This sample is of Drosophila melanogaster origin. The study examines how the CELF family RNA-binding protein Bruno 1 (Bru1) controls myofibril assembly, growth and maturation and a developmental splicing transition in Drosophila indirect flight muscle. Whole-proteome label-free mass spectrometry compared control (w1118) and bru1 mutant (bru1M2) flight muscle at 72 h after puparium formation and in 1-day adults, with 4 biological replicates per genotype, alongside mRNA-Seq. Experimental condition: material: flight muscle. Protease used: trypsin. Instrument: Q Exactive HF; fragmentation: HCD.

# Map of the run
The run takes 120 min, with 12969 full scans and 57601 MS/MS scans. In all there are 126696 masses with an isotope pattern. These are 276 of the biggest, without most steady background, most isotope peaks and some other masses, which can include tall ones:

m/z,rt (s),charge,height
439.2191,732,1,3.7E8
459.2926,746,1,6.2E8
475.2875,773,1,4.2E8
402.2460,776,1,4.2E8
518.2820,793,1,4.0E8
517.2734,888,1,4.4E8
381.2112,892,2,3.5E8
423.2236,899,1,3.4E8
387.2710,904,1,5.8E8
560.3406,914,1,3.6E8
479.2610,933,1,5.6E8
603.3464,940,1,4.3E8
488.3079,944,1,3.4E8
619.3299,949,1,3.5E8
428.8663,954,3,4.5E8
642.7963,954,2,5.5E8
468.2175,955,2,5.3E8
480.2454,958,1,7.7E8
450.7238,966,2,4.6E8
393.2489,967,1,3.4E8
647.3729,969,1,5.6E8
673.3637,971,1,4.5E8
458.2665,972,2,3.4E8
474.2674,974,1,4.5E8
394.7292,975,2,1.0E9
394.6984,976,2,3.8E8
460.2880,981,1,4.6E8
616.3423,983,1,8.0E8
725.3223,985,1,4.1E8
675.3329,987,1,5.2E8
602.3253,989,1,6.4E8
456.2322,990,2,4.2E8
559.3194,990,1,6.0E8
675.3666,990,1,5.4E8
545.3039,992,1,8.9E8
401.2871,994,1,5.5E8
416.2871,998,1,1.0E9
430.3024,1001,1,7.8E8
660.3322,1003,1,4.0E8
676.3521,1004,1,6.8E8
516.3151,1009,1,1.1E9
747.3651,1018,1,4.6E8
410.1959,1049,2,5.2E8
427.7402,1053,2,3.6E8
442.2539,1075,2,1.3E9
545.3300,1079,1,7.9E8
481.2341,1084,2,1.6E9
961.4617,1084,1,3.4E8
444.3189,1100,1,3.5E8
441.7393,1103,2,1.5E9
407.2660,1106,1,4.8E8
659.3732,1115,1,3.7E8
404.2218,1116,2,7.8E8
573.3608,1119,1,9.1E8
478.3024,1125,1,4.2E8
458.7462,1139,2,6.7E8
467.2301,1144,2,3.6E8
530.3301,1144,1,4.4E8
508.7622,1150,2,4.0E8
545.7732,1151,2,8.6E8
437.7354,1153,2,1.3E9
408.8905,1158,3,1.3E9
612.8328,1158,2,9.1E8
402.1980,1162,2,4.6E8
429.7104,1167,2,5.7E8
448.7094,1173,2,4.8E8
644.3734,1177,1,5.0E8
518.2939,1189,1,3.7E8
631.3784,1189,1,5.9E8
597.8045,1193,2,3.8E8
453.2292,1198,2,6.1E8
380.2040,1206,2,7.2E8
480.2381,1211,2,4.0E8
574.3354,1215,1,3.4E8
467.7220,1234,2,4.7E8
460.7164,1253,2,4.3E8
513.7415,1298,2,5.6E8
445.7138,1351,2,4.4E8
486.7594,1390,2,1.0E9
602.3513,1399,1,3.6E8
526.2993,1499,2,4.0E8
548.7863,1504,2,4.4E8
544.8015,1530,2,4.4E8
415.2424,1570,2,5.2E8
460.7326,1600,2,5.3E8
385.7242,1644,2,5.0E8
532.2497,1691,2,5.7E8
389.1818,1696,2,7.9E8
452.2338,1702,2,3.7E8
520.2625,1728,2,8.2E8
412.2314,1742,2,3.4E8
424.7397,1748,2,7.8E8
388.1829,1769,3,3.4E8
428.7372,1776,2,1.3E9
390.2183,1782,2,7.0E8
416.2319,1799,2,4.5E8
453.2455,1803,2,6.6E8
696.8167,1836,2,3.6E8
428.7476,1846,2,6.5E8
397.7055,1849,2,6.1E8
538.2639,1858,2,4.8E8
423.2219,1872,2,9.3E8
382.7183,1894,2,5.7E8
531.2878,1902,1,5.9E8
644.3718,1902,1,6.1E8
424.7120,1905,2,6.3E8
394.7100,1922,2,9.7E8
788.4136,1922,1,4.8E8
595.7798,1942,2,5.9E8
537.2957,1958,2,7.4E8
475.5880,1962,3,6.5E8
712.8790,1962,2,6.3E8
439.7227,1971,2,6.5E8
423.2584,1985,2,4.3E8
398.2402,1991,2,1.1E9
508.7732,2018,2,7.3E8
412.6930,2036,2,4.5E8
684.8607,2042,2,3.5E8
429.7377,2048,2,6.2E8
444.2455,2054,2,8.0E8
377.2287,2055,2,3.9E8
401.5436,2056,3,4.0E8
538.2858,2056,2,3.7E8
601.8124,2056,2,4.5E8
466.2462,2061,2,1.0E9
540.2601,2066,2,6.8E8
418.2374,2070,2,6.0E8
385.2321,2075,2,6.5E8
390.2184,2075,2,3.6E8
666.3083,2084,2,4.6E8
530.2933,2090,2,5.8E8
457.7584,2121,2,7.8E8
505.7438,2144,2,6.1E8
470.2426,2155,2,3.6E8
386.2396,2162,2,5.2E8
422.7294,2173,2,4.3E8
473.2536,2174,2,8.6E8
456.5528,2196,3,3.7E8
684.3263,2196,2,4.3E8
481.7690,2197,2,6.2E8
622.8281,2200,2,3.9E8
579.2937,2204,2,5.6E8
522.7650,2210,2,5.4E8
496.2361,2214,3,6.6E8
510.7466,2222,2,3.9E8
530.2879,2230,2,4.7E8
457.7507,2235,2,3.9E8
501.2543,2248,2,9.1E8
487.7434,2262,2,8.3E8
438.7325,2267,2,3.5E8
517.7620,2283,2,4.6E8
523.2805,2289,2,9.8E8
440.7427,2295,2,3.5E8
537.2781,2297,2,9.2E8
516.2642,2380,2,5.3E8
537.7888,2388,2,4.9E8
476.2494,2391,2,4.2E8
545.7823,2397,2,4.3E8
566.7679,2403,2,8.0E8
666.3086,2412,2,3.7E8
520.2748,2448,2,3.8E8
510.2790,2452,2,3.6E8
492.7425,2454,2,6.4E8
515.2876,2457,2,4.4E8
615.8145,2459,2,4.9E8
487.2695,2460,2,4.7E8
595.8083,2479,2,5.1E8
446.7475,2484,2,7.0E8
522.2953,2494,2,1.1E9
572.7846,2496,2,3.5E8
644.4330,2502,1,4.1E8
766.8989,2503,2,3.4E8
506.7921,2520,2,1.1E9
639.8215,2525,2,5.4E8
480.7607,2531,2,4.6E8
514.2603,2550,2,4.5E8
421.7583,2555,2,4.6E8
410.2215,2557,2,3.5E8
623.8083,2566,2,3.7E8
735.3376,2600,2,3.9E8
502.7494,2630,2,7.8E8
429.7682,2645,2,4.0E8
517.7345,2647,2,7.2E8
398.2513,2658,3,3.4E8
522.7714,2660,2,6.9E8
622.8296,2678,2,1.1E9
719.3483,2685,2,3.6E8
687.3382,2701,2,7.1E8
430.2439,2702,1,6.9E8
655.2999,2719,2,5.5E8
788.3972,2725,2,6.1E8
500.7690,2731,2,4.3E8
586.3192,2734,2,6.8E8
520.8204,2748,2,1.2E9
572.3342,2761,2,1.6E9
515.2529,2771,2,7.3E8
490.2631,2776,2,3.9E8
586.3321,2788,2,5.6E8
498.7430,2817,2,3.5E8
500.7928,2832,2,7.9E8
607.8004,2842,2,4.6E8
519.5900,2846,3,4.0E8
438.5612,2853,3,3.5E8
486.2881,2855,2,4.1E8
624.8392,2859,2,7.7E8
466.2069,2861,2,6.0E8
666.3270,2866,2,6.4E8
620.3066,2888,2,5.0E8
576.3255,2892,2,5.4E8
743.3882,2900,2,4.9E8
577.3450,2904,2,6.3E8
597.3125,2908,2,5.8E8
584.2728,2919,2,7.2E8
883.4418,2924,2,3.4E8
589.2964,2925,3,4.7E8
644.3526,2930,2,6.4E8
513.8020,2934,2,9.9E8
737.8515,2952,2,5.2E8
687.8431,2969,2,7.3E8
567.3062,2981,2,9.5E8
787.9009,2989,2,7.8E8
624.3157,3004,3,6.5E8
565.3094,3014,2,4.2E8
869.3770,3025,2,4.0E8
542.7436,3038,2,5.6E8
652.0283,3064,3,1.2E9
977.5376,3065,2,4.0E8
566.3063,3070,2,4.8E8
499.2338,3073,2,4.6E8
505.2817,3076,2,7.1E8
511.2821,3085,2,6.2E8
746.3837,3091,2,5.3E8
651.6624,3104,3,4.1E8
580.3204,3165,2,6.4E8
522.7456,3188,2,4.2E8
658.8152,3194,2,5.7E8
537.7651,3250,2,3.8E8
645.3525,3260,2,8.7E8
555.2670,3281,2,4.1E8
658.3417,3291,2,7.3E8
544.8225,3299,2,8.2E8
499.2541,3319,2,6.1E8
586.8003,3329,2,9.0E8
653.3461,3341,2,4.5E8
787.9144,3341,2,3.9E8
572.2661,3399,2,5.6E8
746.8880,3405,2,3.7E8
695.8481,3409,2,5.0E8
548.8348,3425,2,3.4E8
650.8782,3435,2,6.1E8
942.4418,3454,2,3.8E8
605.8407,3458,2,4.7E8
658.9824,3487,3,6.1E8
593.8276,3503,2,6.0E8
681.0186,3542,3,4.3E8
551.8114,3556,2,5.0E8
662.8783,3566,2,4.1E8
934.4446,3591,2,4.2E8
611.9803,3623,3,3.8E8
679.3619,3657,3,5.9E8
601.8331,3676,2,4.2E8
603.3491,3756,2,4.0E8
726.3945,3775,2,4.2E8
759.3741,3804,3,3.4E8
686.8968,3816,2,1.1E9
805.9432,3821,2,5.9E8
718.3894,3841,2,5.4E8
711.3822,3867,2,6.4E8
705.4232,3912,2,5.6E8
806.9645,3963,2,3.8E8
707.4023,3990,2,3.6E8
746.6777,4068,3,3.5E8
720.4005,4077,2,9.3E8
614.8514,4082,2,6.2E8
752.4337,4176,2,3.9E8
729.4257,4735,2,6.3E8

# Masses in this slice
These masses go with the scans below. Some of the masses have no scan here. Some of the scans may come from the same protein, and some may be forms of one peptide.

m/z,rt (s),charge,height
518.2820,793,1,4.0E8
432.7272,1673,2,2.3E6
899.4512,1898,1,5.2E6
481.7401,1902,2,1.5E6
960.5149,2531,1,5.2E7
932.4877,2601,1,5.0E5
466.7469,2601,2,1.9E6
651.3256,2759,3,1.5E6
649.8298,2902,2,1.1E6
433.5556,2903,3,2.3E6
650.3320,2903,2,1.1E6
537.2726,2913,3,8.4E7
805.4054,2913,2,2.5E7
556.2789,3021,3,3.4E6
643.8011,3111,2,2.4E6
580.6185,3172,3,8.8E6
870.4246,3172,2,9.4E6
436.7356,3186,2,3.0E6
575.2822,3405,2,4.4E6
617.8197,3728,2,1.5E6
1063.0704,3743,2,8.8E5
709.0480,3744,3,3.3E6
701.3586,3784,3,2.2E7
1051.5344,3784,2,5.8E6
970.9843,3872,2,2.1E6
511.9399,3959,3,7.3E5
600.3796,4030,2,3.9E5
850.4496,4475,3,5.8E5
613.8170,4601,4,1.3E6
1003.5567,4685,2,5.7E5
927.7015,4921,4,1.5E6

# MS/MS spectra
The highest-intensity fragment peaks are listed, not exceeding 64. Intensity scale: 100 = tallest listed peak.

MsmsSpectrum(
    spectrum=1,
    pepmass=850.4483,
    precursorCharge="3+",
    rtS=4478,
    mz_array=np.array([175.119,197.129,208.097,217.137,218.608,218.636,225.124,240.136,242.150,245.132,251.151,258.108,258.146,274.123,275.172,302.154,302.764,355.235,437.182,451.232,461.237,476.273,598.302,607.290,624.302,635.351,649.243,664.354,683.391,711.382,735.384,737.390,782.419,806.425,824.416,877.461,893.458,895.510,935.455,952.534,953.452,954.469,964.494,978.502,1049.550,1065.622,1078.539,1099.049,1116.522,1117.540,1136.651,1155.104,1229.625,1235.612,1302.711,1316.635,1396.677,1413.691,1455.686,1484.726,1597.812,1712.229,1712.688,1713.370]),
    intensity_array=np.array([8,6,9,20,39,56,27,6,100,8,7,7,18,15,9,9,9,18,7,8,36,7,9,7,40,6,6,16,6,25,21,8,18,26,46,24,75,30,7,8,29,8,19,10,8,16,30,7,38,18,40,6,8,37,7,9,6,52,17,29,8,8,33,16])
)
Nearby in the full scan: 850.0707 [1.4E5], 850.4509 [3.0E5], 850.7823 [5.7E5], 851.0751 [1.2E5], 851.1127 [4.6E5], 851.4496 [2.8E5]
Putative IDs:
1) LQIFLAEHLAPSLYESLYGEQK | very high, 99%
Interpreted peaks:
b(2)-17	225.124
b(2)	242.150
internal HL	251.151
internal EQ	258.108
y(2)-17	258.146
y(2)	275.172
b(3)	355.235
internal LAEH	451.232
y(4)	461.237
y(5)	624.302
y(6)	737.390
y(7)	824.416
y(8)-18	935.455
b(8)	952.534
y(8)	953.452
b(9)	1065.622
y(9)	1116.522
b(10)	1136.651
y(10)	1229.625
b(12)-18	1302.711
y(11)	1316.635
y(12)-17	1396.677
y(12)	1413.691
y(13)	1484.726
y(14)	1597.812

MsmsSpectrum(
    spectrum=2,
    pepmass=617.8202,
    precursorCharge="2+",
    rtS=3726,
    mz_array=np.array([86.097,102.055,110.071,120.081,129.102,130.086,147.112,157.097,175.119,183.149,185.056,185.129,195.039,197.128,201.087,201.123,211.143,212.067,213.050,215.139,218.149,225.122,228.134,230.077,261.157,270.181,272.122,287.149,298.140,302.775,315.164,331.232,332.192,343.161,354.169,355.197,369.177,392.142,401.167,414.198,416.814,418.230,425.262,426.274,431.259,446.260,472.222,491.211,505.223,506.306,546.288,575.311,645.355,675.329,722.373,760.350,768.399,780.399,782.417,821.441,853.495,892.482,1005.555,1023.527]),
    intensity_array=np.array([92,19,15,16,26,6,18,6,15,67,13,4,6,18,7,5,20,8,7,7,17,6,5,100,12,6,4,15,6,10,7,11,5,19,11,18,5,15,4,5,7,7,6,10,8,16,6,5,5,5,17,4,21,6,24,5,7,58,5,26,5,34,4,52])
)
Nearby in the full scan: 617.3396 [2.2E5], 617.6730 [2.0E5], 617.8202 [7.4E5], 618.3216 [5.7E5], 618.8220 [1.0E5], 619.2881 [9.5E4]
Putative IDs:
1) DNIAVFEDLAK | very high, 99%
Interpreted peaks:
Imm-L/I	86.097
Imm-E	102.055
Imm-F	120.081
y(1)-18	129.102
y(1)-17	130.086
y(1)	147.112
internal IA	185.129
y(2)-17	201.123
b(2)-18	212.067
b(2)-17	213.050
y(2)	218.149
internal NI	228.134
b(2)	230.077
a(3)	315.164
y(3)	331.232
b(3)	343.161
internal FED	392.142
b(4)	414.198
y(4)	446.260
internal VFED	491.211
y(5)	575.311
y(6)	722.373
y(7)	821.441
y(8)	892.482
y(9)	1005.555

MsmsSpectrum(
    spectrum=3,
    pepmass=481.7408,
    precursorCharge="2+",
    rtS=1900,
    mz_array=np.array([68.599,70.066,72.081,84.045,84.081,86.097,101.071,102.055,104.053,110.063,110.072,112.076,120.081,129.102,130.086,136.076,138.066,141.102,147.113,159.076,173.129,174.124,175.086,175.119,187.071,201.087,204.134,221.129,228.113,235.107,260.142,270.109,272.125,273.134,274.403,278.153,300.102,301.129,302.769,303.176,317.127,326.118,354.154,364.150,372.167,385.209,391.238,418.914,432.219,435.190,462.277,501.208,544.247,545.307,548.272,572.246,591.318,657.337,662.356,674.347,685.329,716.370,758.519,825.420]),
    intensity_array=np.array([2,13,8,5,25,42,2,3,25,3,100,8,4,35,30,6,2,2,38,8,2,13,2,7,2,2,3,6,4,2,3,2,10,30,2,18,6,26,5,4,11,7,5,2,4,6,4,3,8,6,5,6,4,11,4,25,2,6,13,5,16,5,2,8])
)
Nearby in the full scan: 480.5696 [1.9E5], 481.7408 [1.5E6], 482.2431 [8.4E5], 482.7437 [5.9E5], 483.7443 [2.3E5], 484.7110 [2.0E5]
Putative IDs:
1) HYAEALMK | very high, 99%
Interpreted peaks:
Imm-E-18	84.045
Imm-K-17	84.081
Imm-L/I	86.097
Imm-E	102.055
Imm-M	104.053
Imm-H	110.072
y(1)-18	129.102
y(1)-17	130.086
Imm-Y	136.076
y(1)	147.113
internal AE	201.087
internal YA	235.107
y(2)-18	260.142
internal AEA	272.125
a(2)	273.134
y(2)	278.153
b(2)	301.129
b(3)-18	354.154
internal YAE	364.150
b(3)	372.167
internal AEAL	385.209
y(3)	391.238
internal YAEA	435.190
y(4)	462.277
b(4)	501.208
b(5)	572.246
y(5)	591.318
a(6)	657.337
y(6)	662.356
b(6)	685.329
y(7)	825.420
Probably co-isolated: DATELEAGR (2+, m/z 481.23): y(1) 175.119, b(2) 187.071, y(3) 303.176, y(4) 432.219, y(5) 545.307, y(6) 674.347

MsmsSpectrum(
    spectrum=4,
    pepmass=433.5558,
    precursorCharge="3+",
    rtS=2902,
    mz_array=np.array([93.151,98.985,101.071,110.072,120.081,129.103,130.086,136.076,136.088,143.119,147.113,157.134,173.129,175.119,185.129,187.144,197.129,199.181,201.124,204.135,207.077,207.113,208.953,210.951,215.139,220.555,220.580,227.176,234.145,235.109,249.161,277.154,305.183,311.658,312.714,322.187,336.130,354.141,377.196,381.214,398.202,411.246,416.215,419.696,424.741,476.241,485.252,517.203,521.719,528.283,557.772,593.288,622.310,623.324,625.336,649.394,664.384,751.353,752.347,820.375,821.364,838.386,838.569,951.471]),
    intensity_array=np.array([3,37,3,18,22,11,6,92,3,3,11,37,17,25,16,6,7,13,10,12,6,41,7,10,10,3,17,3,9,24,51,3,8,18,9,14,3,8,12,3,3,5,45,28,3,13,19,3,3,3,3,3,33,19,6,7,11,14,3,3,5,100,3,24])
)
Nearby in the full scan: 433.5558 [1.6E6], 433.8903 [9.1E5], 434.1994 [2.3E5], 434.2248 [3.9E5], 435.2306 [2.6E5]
Putative IDs:
1) IAYISEHYFR | very high, 99%
Interpreted peaks:
Imm-H	110.072
Imm-F	120.081
Imm-Y	136.076
a(2)	157.134
internal IS-28	173.129
y(1)	175.119
b(2)	185.129
internal IS	201.124
internal AY-28	207.113
internal AY	235.109
internal YI-28	249.161
internal YI	277.154
y(4)^2	311.658
y(2)	322.187
internal SEH-18	336.130
internal SEH	354.141
y(6)^2	419.696
y(7)^2	476.241
y(3)	485.252
internal SEHY	517.203
y(8)^2	557.772
y(9)^2	593.288
y(4)	622.310
y(5)	751.353
y(6)-18	820.375
y(6)-17	821.364
y(6)	838.386
y(7)	951.471

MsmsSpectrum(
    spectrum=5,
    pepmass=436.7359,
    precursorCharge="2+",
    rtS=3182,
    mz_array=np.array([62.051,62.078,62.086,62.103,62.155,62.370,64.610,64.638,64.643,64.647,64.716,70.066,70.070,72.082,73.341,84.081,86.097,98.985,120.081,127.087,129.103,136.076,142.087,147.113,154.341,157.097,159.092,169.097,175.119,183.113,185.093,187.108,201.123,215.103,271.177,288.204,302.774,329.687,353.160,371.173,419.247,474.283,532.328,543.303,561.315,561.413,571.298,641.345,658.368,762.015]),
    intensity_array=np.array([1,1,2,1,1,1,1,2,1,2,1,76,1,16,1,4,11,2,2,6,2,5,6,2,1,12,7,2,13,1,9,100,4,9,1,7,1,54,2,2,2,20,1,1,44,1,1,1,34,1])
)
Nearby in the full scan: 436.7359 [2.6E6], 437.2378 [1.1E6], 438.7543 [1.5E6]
Putative IDs:
1) DVPSWLR | very high, 99%
Interpreted peaks:
Imm-P	70.066
Imm-V	72.082
Imm-L/I	86.097
internal PS-28	157.097
Imm-W	159.092
y(1)	175.119
internal PS	185.093
a(2)	187.108
b(2)	215.103
y(2)-17	271.177
y(2)	288.204
y(5)^2	329.687
internal PSW-18	353.160
internal PSW	371.173
y(3)	474.283
y(4)-18	543.303
y(4)	561.315
y(5)-17	641.345
y(5)	658.368

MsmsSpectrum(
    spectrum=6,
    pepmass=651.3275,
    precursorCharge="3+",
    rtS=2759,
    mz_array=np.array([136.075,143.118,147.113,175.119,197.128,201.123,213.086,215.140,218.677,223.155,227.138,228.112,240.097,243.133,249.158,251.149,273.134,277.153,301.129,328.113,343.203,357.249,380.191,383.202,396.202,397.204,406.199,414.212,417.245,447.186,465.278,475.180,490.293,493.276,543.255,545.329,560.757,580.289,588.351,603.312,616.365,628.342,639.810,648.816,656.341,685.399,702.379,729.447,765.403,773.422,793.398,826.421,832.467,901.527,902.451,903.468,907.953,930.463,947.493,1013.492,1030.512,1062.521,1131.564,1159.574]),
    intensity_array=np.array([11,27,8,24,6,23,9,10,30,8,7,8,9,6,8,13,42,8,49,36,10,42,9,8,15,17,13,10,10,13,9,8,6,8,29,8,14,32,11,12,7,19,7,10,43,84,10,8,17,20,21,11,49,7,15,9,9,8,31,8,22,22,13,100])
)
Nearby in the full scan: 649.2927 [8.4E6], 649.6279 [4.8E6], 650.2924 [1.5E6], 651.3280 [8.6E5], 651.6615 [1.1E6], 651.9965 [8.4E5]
Putative IDs:
1) HYIELHPDDFPVK(+57.02)ER | moderate, 65%
2) HYIELHPDDFPVKE(+57.02)R | very low, 10%
The fragments leave the site open.
Interpreted peaks for the leading candidate:
Imm-Y	136.075
y(1)	175.119
internal PV	197.128
internal PD	213.086
internal IE-28	215.140
internal LH-28	223.155
internal IE	243.133
internal YI-28	249.158
internal LH	251.149
a(2)	273.134
internal YI	277.153
b(2)	301.129
internal PDD	328.113
y(5)^2	343.203
internal ELH	380.191
b(3)-18	396.202
b(6)^2	397.204
internal YIE	406.199
b(3)	414.212
internal PDDF	475.180
internal IELH	493.276
b(4)	543.255
b(9)^2	560.757
y(9)^2	580.289
y(4)	588.351
a(5)	628.342
y(10)-18^2	639.810
y(10)^2	648.816
b(5)	656.341
y(5)	685.399
a(6)	765.403
b(6)	793.398
y(13)^2	826.421
y(6)	832.467
y(14)^2	907.953
y(7)-17	930.463
y(7)	947.493
y(8)	1062.521
y(9)	1159.574

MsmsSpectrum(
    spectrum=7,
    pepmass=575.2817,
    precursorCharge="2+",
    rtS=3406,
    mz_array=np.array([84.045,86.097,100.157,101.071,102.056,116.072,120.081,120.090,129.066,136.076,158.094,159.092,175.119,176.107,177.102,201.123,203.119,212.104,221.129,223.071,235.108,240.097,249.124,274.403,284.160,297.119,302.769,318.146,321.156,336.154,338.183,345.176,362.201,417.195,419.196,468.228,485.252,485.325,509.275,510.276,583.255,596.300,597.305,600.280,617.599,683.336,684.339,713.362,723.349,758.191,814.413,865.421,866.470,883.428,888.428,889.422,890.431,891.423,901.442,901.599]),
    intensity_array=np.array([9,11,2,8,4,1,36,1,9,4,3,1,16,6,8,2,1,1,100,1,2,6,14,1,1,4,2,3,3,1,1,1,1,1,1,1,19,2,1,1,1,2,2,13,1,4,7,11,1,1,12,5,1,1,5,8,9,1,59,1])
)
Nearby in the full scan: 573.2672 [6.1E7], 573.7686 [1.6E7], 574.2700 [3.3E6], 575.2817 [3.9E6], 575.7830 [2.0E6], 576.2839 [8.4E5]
Putative IDs:
1) TFSTLDFYR | very high, 99%
Interpreted peaks:
Imm-L/I	86.097
Imm-F	120.081
Imm-Y	136.076
y(1)-17	158.094
y(1)	175.119
a(2)	221.129
internal FS	235.108
b(2)	249.124
b(3)-18	318.146
y(2)-17	321.156
b(3)	336.154
y(2)	338.183
b(4)-18	419.196
y(3)-17	468.228
y(3)	485.252
y(4)-17	583.255
y(4)	600.280
y(5)	713.362
y(6)	814.413
y(7)-18	883.428
y(7)	901.442

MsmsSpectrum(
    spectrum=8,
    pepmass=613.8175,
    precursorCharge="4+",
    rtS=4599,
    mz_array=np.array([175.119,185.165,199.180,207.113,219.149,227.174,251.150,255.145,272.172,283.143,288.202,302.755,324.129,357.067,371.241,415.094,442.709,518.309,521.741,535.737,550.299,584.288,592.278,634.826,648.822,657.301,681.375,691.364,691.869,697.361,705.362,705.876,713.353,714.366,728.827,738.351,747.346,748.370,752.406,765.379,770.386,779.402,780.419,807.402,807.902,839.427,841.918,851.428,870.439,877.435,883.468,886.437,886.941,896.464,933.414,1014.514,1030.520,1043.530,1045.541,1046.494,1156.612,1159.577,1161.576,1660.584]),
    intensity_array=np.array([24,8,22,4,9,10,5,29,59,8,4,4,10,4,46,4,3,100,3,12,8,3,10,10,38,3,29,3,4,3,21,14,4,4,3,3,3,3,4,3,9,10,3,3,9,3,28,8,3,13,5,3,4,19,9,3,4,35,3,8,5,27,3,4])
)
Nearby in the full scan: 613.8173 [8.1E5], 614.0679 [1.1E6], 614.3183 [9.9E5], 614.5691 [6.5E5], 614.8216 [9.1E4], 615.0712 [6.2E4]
Putative IDs: unknown

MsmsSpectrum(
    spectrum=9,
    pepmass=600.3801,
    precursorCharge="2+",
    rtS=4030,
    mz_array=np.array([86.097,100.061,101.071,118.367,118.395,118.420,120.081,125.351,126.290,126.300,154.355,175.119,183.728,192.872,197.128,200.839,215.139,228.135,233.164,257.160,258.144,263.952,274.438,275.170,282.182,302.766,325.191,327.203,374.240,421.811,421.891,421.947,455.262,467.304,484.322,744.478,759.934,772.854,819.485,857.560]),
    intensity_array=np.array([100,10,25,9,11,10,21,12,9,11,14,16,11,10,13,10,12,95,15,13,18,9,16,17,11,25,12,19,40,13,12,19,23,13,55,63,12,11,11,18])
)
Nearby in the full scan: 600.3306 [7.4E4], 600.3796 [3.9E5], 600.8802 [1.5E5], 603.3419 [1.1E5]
Putative IDs:
1) LTQIFLPLVR | very high, 99%
Interpreted peaks:
Imm-L/I	86.097
Imm-Q	101.071
Imm-F	120.081
y(1)	175.119
b(2)-18	197.128
b(2)	215.139
y(2)-17	257.160
b(3)-18	325.191
y(4)-17	467.304
y(4)	484.322
y(6)	744.478
y(7)	857.560

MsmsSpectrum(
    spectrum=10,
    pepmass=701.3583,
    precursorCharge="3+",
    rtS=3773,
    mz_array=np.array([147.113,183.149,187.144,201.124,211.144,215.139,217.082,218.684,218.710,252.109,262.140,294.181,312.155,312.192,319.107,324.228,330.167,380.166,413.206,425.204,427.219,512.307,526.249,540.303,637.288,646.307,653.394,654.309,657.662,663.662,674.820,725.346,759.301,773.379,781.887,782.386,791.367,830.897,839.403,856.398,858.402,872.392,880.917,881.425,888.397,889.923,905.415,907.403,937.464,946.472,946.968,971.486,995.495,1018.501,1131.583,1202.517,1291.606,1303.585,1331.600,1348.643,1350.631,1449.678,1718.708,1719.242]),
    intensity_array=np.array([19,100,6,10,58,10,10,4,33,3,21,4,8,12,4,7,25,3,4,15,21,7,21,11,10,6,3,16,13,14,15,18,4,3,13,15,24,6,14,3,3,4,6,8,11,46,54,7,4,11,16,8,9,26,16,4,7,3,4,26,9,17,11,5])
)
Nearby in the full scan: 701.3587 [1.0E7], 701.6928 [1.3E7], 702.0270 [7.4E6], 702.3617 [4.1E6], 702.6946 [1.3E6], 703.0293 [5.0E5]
Putative IDs:
1) LPLTDLTGC(+57.02)LINHQTYDK | very high, 99%
Interpreted peaks:
y(1)	147.113
a(2)	183.149
internal LT-28	187.144
b(2)	211.144
internal LT	215.139
internal TD	217.082
internal NH	252.109
y(2)	262.140
internal PLT-18	294.181
internal LTD-18	312.155
internal PLT	312.192
internal TGC(+57.02)	319.107
b(3)	324.228
internal LTD	330.167
internal NHQ	380.166
y(3)	425.204
internal PLTD	427.219
a(5)	512.307
y(4)	526.249
b(5)	540.303
y(5)-17	637.288
y(10)^2	646.307
b(6)	653.394
y(5)	654.309
y(17)^3	663.662
y(11)^2	674.820
y(12)^2	725.346
y(13)-17^2	773.379
y(13)^2	781.887
y(13)^2+i	782.386
y(6)	791.367
y(14)-17^2	830.897
y(14)^2	839.403
y(15)-18^2	880.917
y(15)-18^2+i	881.425
y(7)-17	888.397
y(15)^2	889.923
y(7)	905.415
y(16)-18^2	937.464
y(16)^2	946.472
y(16)^2+i	946.968
b(9)	971.486
y(8)	1018.501
y(9)	1131.583
y(10)	1291.606
y(11)-17	1331.600
y(11)	1348.643
y(12)	1449.678

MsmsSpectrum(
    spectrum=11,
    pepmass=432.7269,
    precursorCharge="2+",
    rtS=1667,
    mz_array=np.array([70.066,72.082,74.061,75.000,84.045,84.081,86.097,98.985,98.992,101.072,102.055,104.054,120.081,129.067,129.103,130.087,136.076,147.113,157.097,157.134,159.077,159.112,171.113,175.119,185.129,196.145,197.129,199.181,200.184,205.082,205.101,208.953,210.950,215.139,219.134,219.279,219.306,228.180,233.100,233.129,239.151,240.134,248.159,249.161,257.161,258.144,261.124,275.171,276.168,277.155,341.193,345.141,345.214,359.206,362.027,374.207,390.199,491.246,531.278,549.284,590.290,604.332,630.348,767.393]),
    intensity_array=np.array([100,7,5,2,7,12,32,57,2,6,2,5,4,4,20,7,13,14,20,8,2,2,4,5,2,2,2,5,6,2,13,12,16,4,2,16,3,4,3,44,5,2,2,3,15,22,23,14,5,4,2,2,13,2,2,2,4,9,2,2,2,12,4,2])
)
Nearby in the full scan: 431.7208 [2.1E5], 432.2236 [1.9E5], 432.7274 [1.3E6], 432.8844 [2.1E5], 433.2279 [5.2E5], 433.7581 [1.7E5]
Putative IDs:
1) PYLTDQK | very high, 99%
Interpreted peaks:
Imm-P	70.066
Imm-T	74.061
Imm-Q-17	84.045
Imm-K-17	84.081
Imm-L/I	86.097
Imm-Q	101.072
y(1)-18	129.103
y(1)-17	130.087
Imm-Y	136.076
y(1)	147.113
internal LT-18	197.129
internal LT	215.139
a(2)	233.129
internal YL-28	249.161
y(2)-18	257.161
y(2)-17	258.144
b(2)	261.124
y(2)	275.171
internal YL	277.155
internal TDQ	345.141
b(3)	374.207
y(3)	390.199
y(4)	491.246
y(5)	604.332
y(6)	767.393

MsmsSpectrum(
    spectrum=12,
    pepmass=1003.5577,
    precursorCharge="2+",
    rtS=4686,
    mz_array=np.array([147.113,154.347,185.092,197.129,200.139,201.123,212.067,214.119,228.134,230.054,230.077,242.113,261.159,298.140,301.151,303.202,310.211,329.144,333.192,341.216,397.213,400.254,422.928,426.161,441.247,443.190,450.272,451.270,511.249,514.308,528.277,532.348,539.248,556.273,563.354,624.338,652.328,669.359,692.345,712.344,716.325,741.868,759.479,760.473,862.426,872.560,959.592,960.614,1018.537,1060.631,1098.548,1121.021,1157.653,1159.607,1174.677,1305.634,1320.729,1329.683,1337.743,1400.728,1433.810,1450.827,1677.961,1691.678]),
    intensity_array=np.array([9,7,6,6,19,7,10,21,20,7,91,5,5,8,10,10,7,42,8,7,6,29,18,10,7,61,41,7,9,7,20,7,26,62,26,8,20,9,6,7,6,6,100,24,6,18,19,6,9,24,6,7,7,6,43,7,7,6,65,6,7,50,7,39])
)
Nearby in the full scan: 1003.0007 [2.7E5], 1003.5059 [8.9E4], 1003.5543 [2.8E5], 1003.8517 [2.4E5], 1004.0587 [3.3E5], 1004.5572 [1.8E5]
Putative IDs:
1) DNVNIIYNTSLPVIFGVK | very high, 99%
Interpreted peaks:
y(1)	147.113
internal PV	197.129
internal NI-28	200.139
internal SL	201.123
b(2)-18	212.067
internal NV	214.119
internal NI	228.134
b(2)	230.077
internal IF	261.159
a(3)	301.151
y(3)	303.202
internal LPV	310.211
b(3)	329.144
internal NII	341.216
b(4)-17	426.161
internal NVNI	441.247
b(4)	443.190
y(4)	450.272
a(5)	528.277
b(5)-17	539.248
b(5)	556.273
y(5)	563.354
b(6)-17	652.328
b(6)	669.359
y(7)	759.479
y(8)	872.560
y(9)	959.592
y(10)	1060.631
y(11)-17	1157.653
y(11)	1174.677
y(12)-17	1320.729
y(12)	1337.743
y(13)-17	1433.810
y(13)	1450.827
y(15)	1677.961

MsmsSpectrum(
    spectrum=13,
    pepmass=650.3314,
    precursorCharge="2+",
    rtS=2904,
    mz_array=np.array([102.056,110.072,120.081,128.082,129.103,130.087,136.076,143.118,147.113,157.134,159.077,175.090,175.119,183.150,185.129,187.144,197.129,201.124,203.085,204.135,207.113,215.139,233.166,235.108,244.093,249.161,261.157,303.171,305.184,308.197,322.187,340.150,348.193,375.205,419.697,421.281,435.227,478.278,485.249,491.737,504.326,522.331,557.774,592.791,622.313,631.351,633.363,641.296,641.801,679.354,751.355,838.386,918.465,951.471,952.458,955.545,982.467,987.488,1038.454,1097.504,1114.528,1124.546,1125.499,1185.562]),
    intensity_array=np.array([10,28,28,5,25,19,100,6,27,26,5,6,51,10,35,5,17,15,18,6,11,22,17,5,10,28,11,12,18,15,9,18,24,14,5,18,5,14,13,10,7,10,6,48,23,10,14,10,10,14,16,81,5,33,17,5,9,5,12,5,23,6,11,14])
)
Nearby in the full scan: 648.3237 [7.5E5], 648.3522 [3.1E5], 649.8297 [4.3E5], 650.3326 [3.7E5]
Putative IDs:
1) IAYISEHYFR with an M+1 precursor | very high, 99%
Interpreted peaks:
Imm-E	102.056
Imm-H	110.072
Imm-F	120.081
Imm-Y	136.076
a(2)	157.134
y(1)	175.119
b(2)	185.129
internal IS	201.124
internal AY-28	207.113
internal AY	235.108
y(2)	322.187
b(3)	348.193
y(6)^2	419.697
internal AYIS	435.227
y(3)	485.249
y(8)^2	557.774
y(4)	622.313
y(5)	751.355
y(6)	838.386
y(7)	951.471
y(8)-17	1097.504
y(8)	1114.528
b(9)	1124.546
y(9)	1185.562

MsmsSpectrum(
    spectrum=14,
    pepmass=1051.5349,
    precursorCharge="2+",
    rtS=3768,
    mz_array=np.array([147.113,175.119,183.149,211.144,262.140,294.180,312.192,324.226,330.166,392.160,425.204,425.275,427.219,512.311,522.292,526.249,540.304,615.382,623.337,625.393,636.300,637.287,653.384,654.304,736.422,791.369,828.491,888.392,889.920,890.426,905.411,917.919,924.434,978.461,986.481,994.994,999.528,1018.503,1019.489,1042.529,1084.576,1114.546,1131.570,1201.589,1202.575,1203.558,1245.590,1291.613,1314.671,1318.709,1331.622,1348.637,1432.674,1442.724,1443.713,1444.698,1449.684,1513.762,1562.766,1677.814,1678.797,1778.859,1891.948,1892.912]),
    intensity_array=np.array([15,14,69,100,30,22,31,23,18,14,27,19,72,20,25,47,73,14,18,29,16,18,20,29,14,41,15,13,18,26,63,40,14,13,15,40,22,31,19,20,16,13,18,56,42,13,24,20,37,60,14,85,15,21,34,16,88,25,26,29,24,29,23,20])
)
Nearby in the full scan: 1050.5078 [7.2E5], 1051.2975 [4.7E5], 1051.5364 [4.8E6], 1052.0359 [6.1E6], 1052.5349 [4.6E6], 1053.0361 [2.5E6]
The same neutral mass as scan 10, at another charge and at about the same time. The peaks in common include that scan's y(6), y(7), y(8), y(9), y(10), y(11), y(12) and y(15)^2.
Putative IDs:
1) LPLTDLTGC(+57.02)LINHQTYDK | very high, 99%
Interpreted peaks:
y(1)	147.113
a(2)	183.149
b(2)	211.144
y(2)	262.140
internal PLT-18	294.180
internal PLT	312.192
b(3)	324.226
internal LTD	330.166
y(3)	425.204
b(4)	425.275
internal PLTD	427.219
a(5)	512.311
b(5)-18	522.292
y(4)	526.249
b(5)	540.304
a(6)	625.393
y(5)-18	636.300
y(5)-17	637.287
b(6)	653.384
y(5)	654.304
b(7)-18	736.422
y(6)	791.369
y(7)-17	888.392
y(15)^2	889.920
y(15)^2+i	890.426
y(7)	905.411
y(17)-17^2	986.481
y(17)^2	994.994
y(8)	1018.503
p-18^2	1042.529
b(10)	1084.576
y(9)-17	1114.546
y(9)	1131.570
y(10)	1291.613
y(11)-17	1331.622
y(11)	1348.637
y(12)-17	1432.674
y(12)	1449.684
y(13)	1562.766
y(14)	1677.814
y(15)	1778.859
y(16)	1891.948
Probably co-isolated: FSVQQAQISDSGTYFVVAR (2+, m/z 1052.03): y(1) 175.119, y(9) 999.528, y(11) 1201.589, y(12) 1314.671, y(13) 1442.724, y(14) 1513.762

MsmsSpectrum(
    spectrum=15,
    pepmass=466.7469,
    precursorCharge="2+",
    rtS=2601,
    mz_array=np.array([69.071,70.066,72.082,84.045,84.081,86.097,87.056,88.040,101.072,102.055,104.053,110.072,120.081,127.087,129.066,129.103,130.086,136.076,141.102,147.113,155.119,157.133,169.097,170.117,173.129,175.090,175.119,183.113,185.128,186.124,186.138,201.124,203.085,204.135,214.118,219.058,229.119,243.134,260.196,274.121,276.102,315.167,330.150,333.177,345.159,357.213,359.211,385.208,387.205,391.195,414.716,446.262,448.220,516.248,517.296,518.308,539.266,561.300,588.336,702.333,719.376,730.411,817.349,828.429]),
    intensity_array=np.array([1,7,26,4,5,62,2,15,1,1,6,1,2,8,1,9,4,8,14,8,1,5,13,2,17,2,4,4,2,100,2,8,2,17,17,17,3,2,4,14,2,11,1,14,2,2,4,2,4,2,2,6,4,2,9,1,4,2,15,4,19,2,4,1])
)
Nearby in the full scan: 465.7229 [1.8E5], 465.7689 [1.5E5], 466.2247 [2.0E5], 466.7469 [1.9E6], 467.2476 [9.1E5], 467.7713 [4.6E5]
Putative IDs:
1) NVMAAIEGK | very high, 99%
Interpreted peaks:
Imm-V	72.082
Imm-E-18	84.045
Imm-K-17	84.081
Imm-L/I	86.097
a(1)	87.056
Imm-E	102.055
Imm-M	104.053
y(1)-18	129.103
y(1)-17	130.086
y(1)	147.113
internal AI-28	157.133
internal MA-28	175.090
internal AI	185.128
a(2)	186.124
internal MA	203.085
y(2)	204.135
b(2)	214.118
internal IE	243.134
internal MAA	274.121
y(3)-18	315.167
y(3)	333.177
b(3)	345.159
internal AAIE	385.208
internal MAAI	387.205
y(4)	446.262
y(5)	517.296
y(6)	588.336
y(7)	719.376

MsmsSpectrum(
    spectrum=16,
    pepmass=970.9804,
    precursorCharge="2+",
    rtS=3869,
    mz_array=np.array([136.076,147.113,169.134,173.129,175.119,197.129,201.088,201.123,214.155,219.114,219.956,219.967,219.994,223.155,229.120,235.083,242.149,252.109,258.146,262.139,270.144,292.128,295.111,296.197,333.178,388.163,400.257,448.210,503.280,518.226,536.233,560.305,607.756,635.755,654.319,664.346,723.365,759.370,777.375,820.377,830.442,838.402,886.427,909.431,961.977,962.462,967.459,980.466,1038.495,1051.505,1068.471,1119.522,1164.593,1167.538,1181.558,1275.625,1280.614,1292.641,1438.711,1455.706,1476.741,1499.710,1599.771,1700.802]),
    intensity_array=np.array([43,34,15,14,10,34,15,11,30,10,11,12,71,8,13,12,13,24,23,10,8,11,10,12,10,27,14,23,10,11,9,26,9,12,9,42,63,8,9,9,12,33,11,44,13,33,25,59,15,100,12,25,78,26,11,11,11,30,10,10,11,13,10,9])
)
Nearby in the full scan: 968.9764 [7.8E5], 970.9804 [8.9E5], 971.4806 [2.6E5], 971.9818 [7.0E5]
Putative IDs:
1) LDLGSYQLAAADYGNLEK | very high, 99%
Interpreted peaks:
Imm-Y	136.076
y(1)	147.113
a(2)	201.123
internal QL-28	214.155
b(2)	229.120
internal QL	242.149
y(2)-18	258.146
internal YQ	292.128
y(4)	503.280
y(5)	560.305
y(6)	723.365
b(7)-18	759.370
b(7)	777.375
y(7)-18	820.377
y(7)	838.402
y(8)	909.431
p-18^2	961.977
p-17^2	962.462
y(9)	980.466
y(10)	1051.505
y(11)	1164.593
y(12)-17	1275.625
y(12)	1292.641
b(14)	1438.711
y(13)	1455.706
y(15)	1599.771

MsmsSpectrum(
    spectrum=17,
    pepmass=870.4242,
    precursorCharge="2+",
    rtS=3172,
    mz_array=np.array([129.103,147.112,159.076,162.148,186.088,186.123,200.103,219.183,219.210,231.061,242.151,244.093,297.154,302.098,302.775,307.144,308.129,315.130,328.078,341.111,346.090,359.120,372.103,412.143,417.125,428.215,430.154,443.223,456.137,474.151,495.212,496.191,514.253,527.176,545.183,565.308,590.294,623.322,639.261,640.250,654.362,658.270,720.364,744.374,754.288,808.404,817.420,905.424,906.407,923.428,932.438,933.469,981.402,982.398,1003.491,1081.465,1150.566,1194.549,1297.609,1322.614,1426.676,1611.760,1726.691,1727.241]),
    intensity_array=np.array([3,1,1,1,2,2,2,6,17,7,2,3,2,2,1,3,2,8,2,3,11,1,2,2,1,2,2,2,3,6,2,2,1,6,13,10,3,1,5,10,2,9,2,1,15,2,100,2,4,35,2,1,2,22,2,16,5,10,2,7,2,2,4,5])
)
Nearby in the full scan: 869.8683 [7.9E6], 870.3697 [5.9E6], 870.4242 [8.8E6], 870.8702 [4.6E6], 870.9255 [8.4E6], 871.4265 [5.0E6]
Putative IDs:
1) KGQEFFADPPRVDAY | very high, 99%
Interpreted peaks:
internal GQ	186.088
b(2)	186.123
b(3)-17	297.154
internal GQE	315.130
b(4)	443.223
internal PPRVD	565.308
b(5)	590.294
y(5)	623.322
y(6)	720.364
b(13)^2	744.374
b(7)	808.404
y(7)	817.420
b(8)-18	905.424
b(8)-17	906.407
b(8)	923.428
y(8)	932.438
y(9)	1003.491
y(10)	1150.566
y(11)	1297.609
y(12)	1426.676
y(14)	1611.760

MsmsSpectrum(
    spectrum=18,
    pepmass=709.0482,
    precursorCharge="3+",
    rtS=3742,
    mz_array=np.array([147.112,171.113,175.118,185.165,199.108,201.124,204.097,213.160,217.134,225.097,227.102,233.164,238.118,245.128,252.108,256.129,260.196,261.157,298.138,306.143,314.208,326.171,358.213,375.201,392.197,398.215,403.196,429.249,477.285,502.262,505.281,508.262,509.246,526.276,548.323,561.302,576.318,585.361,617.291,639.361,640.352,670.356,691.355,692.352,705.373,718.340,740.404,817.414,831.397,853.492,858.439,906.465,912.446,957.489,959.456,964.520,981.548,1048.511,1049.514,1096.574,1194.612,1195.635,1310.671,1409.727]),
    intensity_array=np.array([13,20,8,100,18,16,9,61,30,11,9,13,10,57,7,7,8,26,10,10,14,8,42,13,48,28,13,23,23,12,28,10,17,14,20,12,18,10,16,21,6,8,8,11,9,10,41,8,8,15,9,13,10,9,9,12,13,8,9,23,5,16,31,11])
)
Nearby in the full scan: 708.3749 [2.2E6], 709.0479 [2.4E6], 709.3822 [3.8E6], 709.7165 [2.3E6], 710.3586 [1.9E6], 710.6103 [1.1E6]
Putative IDs:
1) LVTPTGFVDVDQLTLQHNK | very high, 99%
Interpreted peaks:
y(1)	147.112
internal TP-28	171.113
a(2)	185.165
internal TP	199.108
internal VT	201.124
b(2)	213.160
internal PTG-18	238.118
internal HN	252.108
internal PTG	256.129
y(2)	261.157
internal TGF	306.143
b(3)	314.208
y(3)	398.215
internal PTGF	403.196
y(4)-18	508.262
y(4)-17	509.246
y(4)	526.276
internal PTGFVD	617.291
y(5)	639.361
y(12)^2	705.373
y(6)	740.404
y(7)	853.492
y(16)^2	906.465
y(8)-17	964.520
y(8)	981.548
y(9)	1096.574
y(10)	1195.635
y(11)	1310.671
y(12)	1409.727

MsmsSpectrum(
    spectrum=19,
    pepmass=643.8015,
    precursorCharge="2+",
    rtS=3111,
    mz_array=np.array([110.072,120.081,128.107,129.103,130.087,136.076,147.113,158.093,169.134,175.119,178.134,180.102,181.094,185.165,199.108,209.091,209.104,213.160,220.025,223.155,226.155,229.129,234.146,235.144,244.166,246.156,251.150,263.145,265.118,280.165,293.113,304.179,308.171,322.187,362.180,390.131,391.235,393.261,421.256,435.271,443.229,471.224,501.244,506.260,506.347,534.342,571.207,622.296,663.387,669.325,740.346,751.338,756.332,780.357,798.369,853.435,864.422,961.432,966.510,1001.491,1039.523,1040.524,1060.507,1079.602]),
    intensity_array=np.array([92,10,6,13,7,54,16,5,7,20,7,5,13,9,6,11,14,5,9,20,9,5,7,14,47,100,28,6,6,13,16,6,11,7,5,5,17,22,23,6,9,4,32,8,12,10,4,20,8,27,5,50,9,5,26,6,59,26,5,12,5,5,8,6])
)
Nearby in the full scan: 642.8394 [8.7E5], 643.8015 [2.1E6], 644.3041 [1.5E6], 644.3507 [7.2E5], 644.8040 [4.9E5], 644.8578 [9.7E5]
Putative IDs:
1) EPVYEYDFPK | very high, 99%
Interpreted peaks:
Imm-F	120.081
y(1)-18	129.103
y(1)-17	130.087
Imm-Y	136.076
y(1)	147.113
a(2)	199.108
b(2)-18	209.091
y(2)-18	226.155
y(2)	244.166
y(3)	391.235
b(4)-18	471.224
y(4)	506.260
internal YEYD	571.207
y(5)	669.325
y(6)-18	780.357
y(6)	798.369
y(7)	961.432
y(8)	1060.507

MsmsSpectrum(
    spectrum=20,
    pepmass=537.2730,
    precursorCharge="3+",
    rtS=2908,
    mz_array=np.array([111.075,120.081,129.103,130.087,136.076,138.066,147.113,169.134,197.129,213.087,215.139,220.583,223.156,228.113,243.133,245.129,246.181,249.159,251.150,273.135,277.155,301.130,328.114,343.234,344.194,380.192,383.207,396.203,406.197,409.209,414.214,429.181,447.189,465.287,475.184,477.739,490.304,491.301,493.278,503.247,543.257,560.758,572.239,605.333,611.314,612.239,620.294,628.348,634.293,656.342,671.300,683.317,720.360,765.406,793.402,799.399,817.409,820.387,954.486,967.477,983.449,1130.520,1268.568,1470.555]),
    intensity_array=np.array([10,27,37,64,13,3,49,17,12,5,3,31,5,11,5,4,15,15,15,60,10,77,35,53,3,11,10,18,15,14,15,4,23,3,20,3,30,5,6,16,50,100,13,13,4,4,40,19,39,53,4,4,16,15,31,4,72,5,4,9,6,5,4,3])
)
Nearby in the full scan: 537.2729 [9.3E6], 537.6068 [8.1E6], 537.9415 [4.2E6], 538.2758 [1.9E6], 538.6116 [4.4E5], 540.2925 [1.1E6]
Putative IDs:
1) HYIELHPDDFPVK | very high, 99%
Interpreted peaks:
Imm-F	120.081
y(1)-18	129.103
y(1)-17	130.087
Imm-Y	136.076
y(1)	147.113
internal PV-28	169.134
internal PV	197.129
internal PD	213.087
internal IE-28	215.139
internal LH-28	223.156
internal IE	243.133
internal FP	245.129
y(2)	246.181
internal YI-28	249.159
internal LH	251.150
a(2)	273.135
internal YI	277.155
b(2)	301.130
internal PDD	328.114
y(3)	343.234
internal ELH	380.192
b(3)-18	396.203
internal YIE	406.197
y(7)^2	409.209
b(3)	414.214
internal PDDF	475.184
y(8)^2	477.739
y(4)	490.304
internal IELH	493.278
b(8)^2	503.247
b(4)	543.257
b(9)^2	560.758
internal PDDFP	572.239
y(5)	605.333
a(5)	628.348
b(10)^2	634.293
b(5)	656.342
y(6)	720.360
a(6)	765.406
b(6)	793.402
y(7)-18	799.399
y(7)	817.409

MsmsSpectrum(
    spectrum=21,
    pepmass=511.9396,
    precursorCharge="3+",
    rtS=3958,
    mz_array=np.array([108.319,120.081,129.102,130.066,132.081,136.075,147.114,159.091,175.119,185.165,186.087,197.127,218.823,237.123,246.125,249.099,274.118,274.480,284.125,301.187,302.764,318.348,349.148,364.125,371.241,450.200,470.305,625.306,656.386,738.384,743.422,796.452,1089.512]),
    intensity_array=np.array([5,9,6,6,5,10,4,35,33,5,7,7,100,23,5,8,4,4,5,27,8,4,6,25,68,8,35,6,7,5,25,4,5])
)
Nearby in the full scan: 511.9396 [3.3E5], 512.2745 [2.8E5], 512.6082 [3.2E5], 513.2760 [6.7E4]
Putative IDs:
1) TYGQVLESWVPVR | very high, 99%
Interpreted peaks:
Imm-Y	136.075
Imm-W	159.091
y(1)	175.119
internal GQ	186.087
internal VP	197.127
a(2)	237.123
internal SW-28	246.125
internal SW	274.118
internal YGQ	349.148
y(3)	371.241
b(4)	450.200
y(4)	470.305
y(5)	656.386
y(6)	743.422

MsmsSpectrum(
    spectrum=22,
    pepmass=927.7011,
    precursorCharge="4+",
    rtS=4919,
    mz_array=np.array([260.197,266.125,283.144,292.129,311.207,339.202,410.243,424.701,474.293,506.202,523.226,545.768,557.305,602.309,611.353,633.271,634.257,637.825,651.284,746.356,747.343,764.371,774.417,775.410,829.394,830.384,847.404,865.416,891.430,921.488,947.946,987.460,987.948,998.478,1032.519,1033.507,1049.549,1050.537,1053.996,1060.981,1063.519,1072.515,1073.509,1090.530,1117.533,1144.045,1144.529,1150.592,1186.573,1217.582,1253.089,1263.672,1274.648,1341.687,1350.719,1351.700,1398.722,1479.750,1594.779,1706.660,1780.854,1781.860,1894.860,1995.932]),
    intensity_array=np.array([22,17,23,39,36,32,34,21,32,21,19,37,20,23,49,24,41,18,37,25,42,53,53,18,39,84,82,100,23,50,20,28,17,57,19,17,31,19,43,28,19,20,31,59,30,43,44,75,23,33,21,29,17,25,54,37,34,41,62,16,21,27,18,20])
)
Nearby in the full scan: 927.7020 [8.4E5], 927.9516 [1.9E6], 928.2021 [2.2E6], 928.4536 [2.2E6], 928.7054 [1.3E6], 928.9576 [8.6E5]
Putative IDs:
1) QHQEQLTPAGLAFYQTNWDESLTQFYHDVLK | very high, 99%
Interpreted peaks:
y(2)	260.197
b(2)	266.125
internal YQ	292.129
internal PAGL	339.202
internal PAGLA	410.243
b(7)-17^2	424.701
y(4)	474.293
b(4)-17	506.202
b(4)	523.226
b(10)^2	545.768
internal PAGLAF	557.305
b(11)^2	602.309
y(5)	611.353
b(5)-18	633.271
b(5)-17	634.257
b(12)^2	637.825
b(5)	651.284
b(6)-18	746.356
b(6)-17	747.343
b(6)	764.371
y(6)	774.417
b(7)-18	847.404
b(7)	865.416
y(7)	921.488
y(15)^2	947.946
y(16)^2	998.478
y(8)-17	1032.519
b(9)	1033.507
y(8)	1049.549
y(17)-17^2	1053.996
b(10)-18	1072.515
b(10)-17	1073.509
b(10)	1090.530
y(18)^2	1144.045
y(9)	1150.592
b(11)-17	1186.573
y(19)^2	1217.582
y(20)^2	1253.089
y(10)	1263.672
b(12)	1274.648
y(11)	1350.719
y(12)	1479.750
y(13)	1594.779
y(14)	1780.854
y(30)-17^2	1781.860
y(16)	1995.932

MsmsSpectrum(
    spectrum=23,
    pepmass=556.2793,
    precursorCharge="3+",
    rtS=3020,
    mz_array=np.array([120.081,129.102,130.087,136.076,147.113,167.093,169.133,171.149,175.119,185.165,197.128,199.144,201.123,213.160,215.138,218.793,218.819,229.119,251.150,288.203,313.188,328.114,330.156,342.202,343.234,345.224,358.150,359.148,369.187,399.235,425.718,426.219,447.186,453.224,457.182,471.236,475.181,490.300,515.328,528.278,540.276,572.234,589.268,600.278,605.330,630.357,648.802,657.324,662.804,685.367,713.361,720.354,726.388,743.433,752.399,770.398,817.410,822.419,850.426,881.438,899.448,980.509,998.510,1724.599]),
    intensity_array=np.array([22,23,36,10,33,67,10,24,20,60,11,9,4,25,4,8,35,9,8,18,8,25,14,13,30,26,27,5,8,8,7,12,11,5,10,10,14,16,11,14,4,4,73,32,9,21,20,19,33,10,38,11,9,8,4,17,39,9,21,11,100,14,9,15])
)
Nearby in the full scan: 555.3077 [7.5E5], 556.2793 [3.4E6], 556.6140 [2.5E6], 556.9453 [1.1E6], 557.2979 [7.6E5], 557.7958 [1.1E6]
Relative to scan 20, the neutral mass is about 57.02 Da heavier. The peaks in common include that scan's y(1), y(3), y(4), y(5), y(6) and y(7). Moved by the same mass: that scan's b(2) to 358.150, b(3) to 471.236, b(4) to 600.278, b(5) to 713.361, b(6) to 850.426.
Putative IDs:
1) H(+57.02)YIELHPDDFPVK | low, 60%
2) (+57.02)-HYIELHPDDFPVK | very low, 10%
The fragments leave the site open.
Interpreted peaks for the leading candidate:
Imm-F	120.081
y(1)-18	129.102
y(1)-17	130.087
Imm-Y	136.076
y(1)	147.113
a(1)	167.093
internal PV-28	169.133
internal PV	197.128
internal LH	251.150
internal PDD	328.114
a(2)	330.156
y(3)	343.234
b(2)	358.150
b(6)^2	425.718
b(3)-18	453.224
b(3)	471.236
internal PDDF	475.181
y(4)	490.300
internal PDDFP	572.234
b(9)^2	589.268
b(4)	600.278
y(5)	605.330
b(10)^2	662.804
a(5)	685.367
b(5)	713.361
y(6)	720.354
y(7)	817.410
b(6)	850.426

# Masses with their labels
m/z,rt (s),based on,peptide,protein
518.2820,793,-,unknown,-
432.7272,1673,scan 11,PYLTDQK,mRpL38
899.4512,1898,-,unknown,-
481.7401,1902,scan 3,HYAEALMK,Sqor
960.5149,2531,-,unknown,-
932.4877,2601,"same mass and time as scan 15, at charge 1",NVMAAIEGK,Sqor
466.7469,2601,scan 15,NVMAAIEGK,Sqor
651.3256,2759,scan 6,HYIELHPDDFPVK(+57.02)ER (uncertain),"ND-B14.5B, if the peptide is right"
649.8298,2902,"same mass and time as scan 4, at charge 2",IAYISEHYFR,Sqor
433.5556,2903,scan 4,IAYISEHYFR,Sqor
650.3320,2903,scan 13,IAYISEHYFR with an M+1 precursor,Sqor
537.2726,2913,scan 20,HYIELHPDDFPVK,ND-B14.5B
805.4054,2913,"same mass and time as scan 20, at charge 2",HYIELHPDDFPVK,ND-B14.5B
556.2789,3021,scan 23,H(+57.02)YIELHPDDFPVK (uncertain),"ND-B14.5B, if the peptide is right"
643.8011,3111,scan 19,EPVYEYDFPK,mRpL38
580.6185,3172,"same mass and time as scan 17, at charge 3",KGQEFFADPPRVDAY,ND-15
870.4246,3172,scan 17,KGQEFFADPPRVDAY,ND-15
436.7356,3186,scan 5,DVPSWLR,mRpL38
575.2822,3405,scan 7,TFSTLDFYR,mRpL38
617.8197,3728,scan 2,DNIAVFEDLAK,Sqor
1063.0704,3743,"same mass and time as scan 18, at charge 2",LVTPTGFVDVDQLTLQHNK,Sqor
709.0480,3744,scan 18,LVTPTGFVDVDQLTLQHNK,Sqor
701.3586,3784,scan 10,LPLTDLTGC(+57.02)LINHQTYDK,ND-15
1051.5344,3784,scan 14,LPLTDLTGC(+57.02)LINHQTYDK,ND-15
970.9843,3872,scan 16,LDLGSYQLAAADYGNLEK,mRpL38
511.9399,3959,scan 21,TYGQVLESWVPVR,ND-B14.5B
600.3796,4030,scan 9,LTQIFLPLVR,GH26015p (Q7K3N4)
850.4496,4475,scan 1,LQIFLAEHLAPSLYESLYGEQK,GH26015p (Q7K3N4)
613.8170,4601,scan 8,unknown,-
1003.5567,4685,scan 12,DNVNIIYNTSLPVIFGVK,Sqor
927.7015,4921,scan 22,QHQEQLTPAGLAFYQTNWDESLTQFYHDVLK,mRpL38

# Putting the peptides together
- Scans 1 and 9: 2 peptides of GH26015p (Dmel\CG8888, Q7K3N4). These scans cover residues 215-224 and 363-384 of its 388 residues.
- Scans 2, 3, 4, 12, 13, 15 and 18: 6 peptides of Sulfide:quinone oxidoreductase, mitochondrial (Sqor, Q9VZF6). These scans cover residues 210-219, 225-250, 272-282, 312-330 and 362-370 of its 457 residues.
- Scans 5, 7, 11, 16, 19 and 22: 6 peptides of Large ribosomal subunit protein mL38 (mRpL38, Q9VY48). These scans cover residues 264-281, 283-322, 325-341 and 394-400 of its 416 residues.
- Scans 10, 14 and 17: 2 peptides of GH23780p (ND-15, Q7K1C0). These scans cover residues 9-26 and 87-101 of its 101 residues.
- Scans 20 and 21: 2 peptides of NADH dehydrogenase [ubiquinone] 1 subunit C2 (ND-B14.5B, Q9VQM2). These scans cover residues 88-100 and 104-116 of its 116 residues. Scans 6 and 23 may belong here too.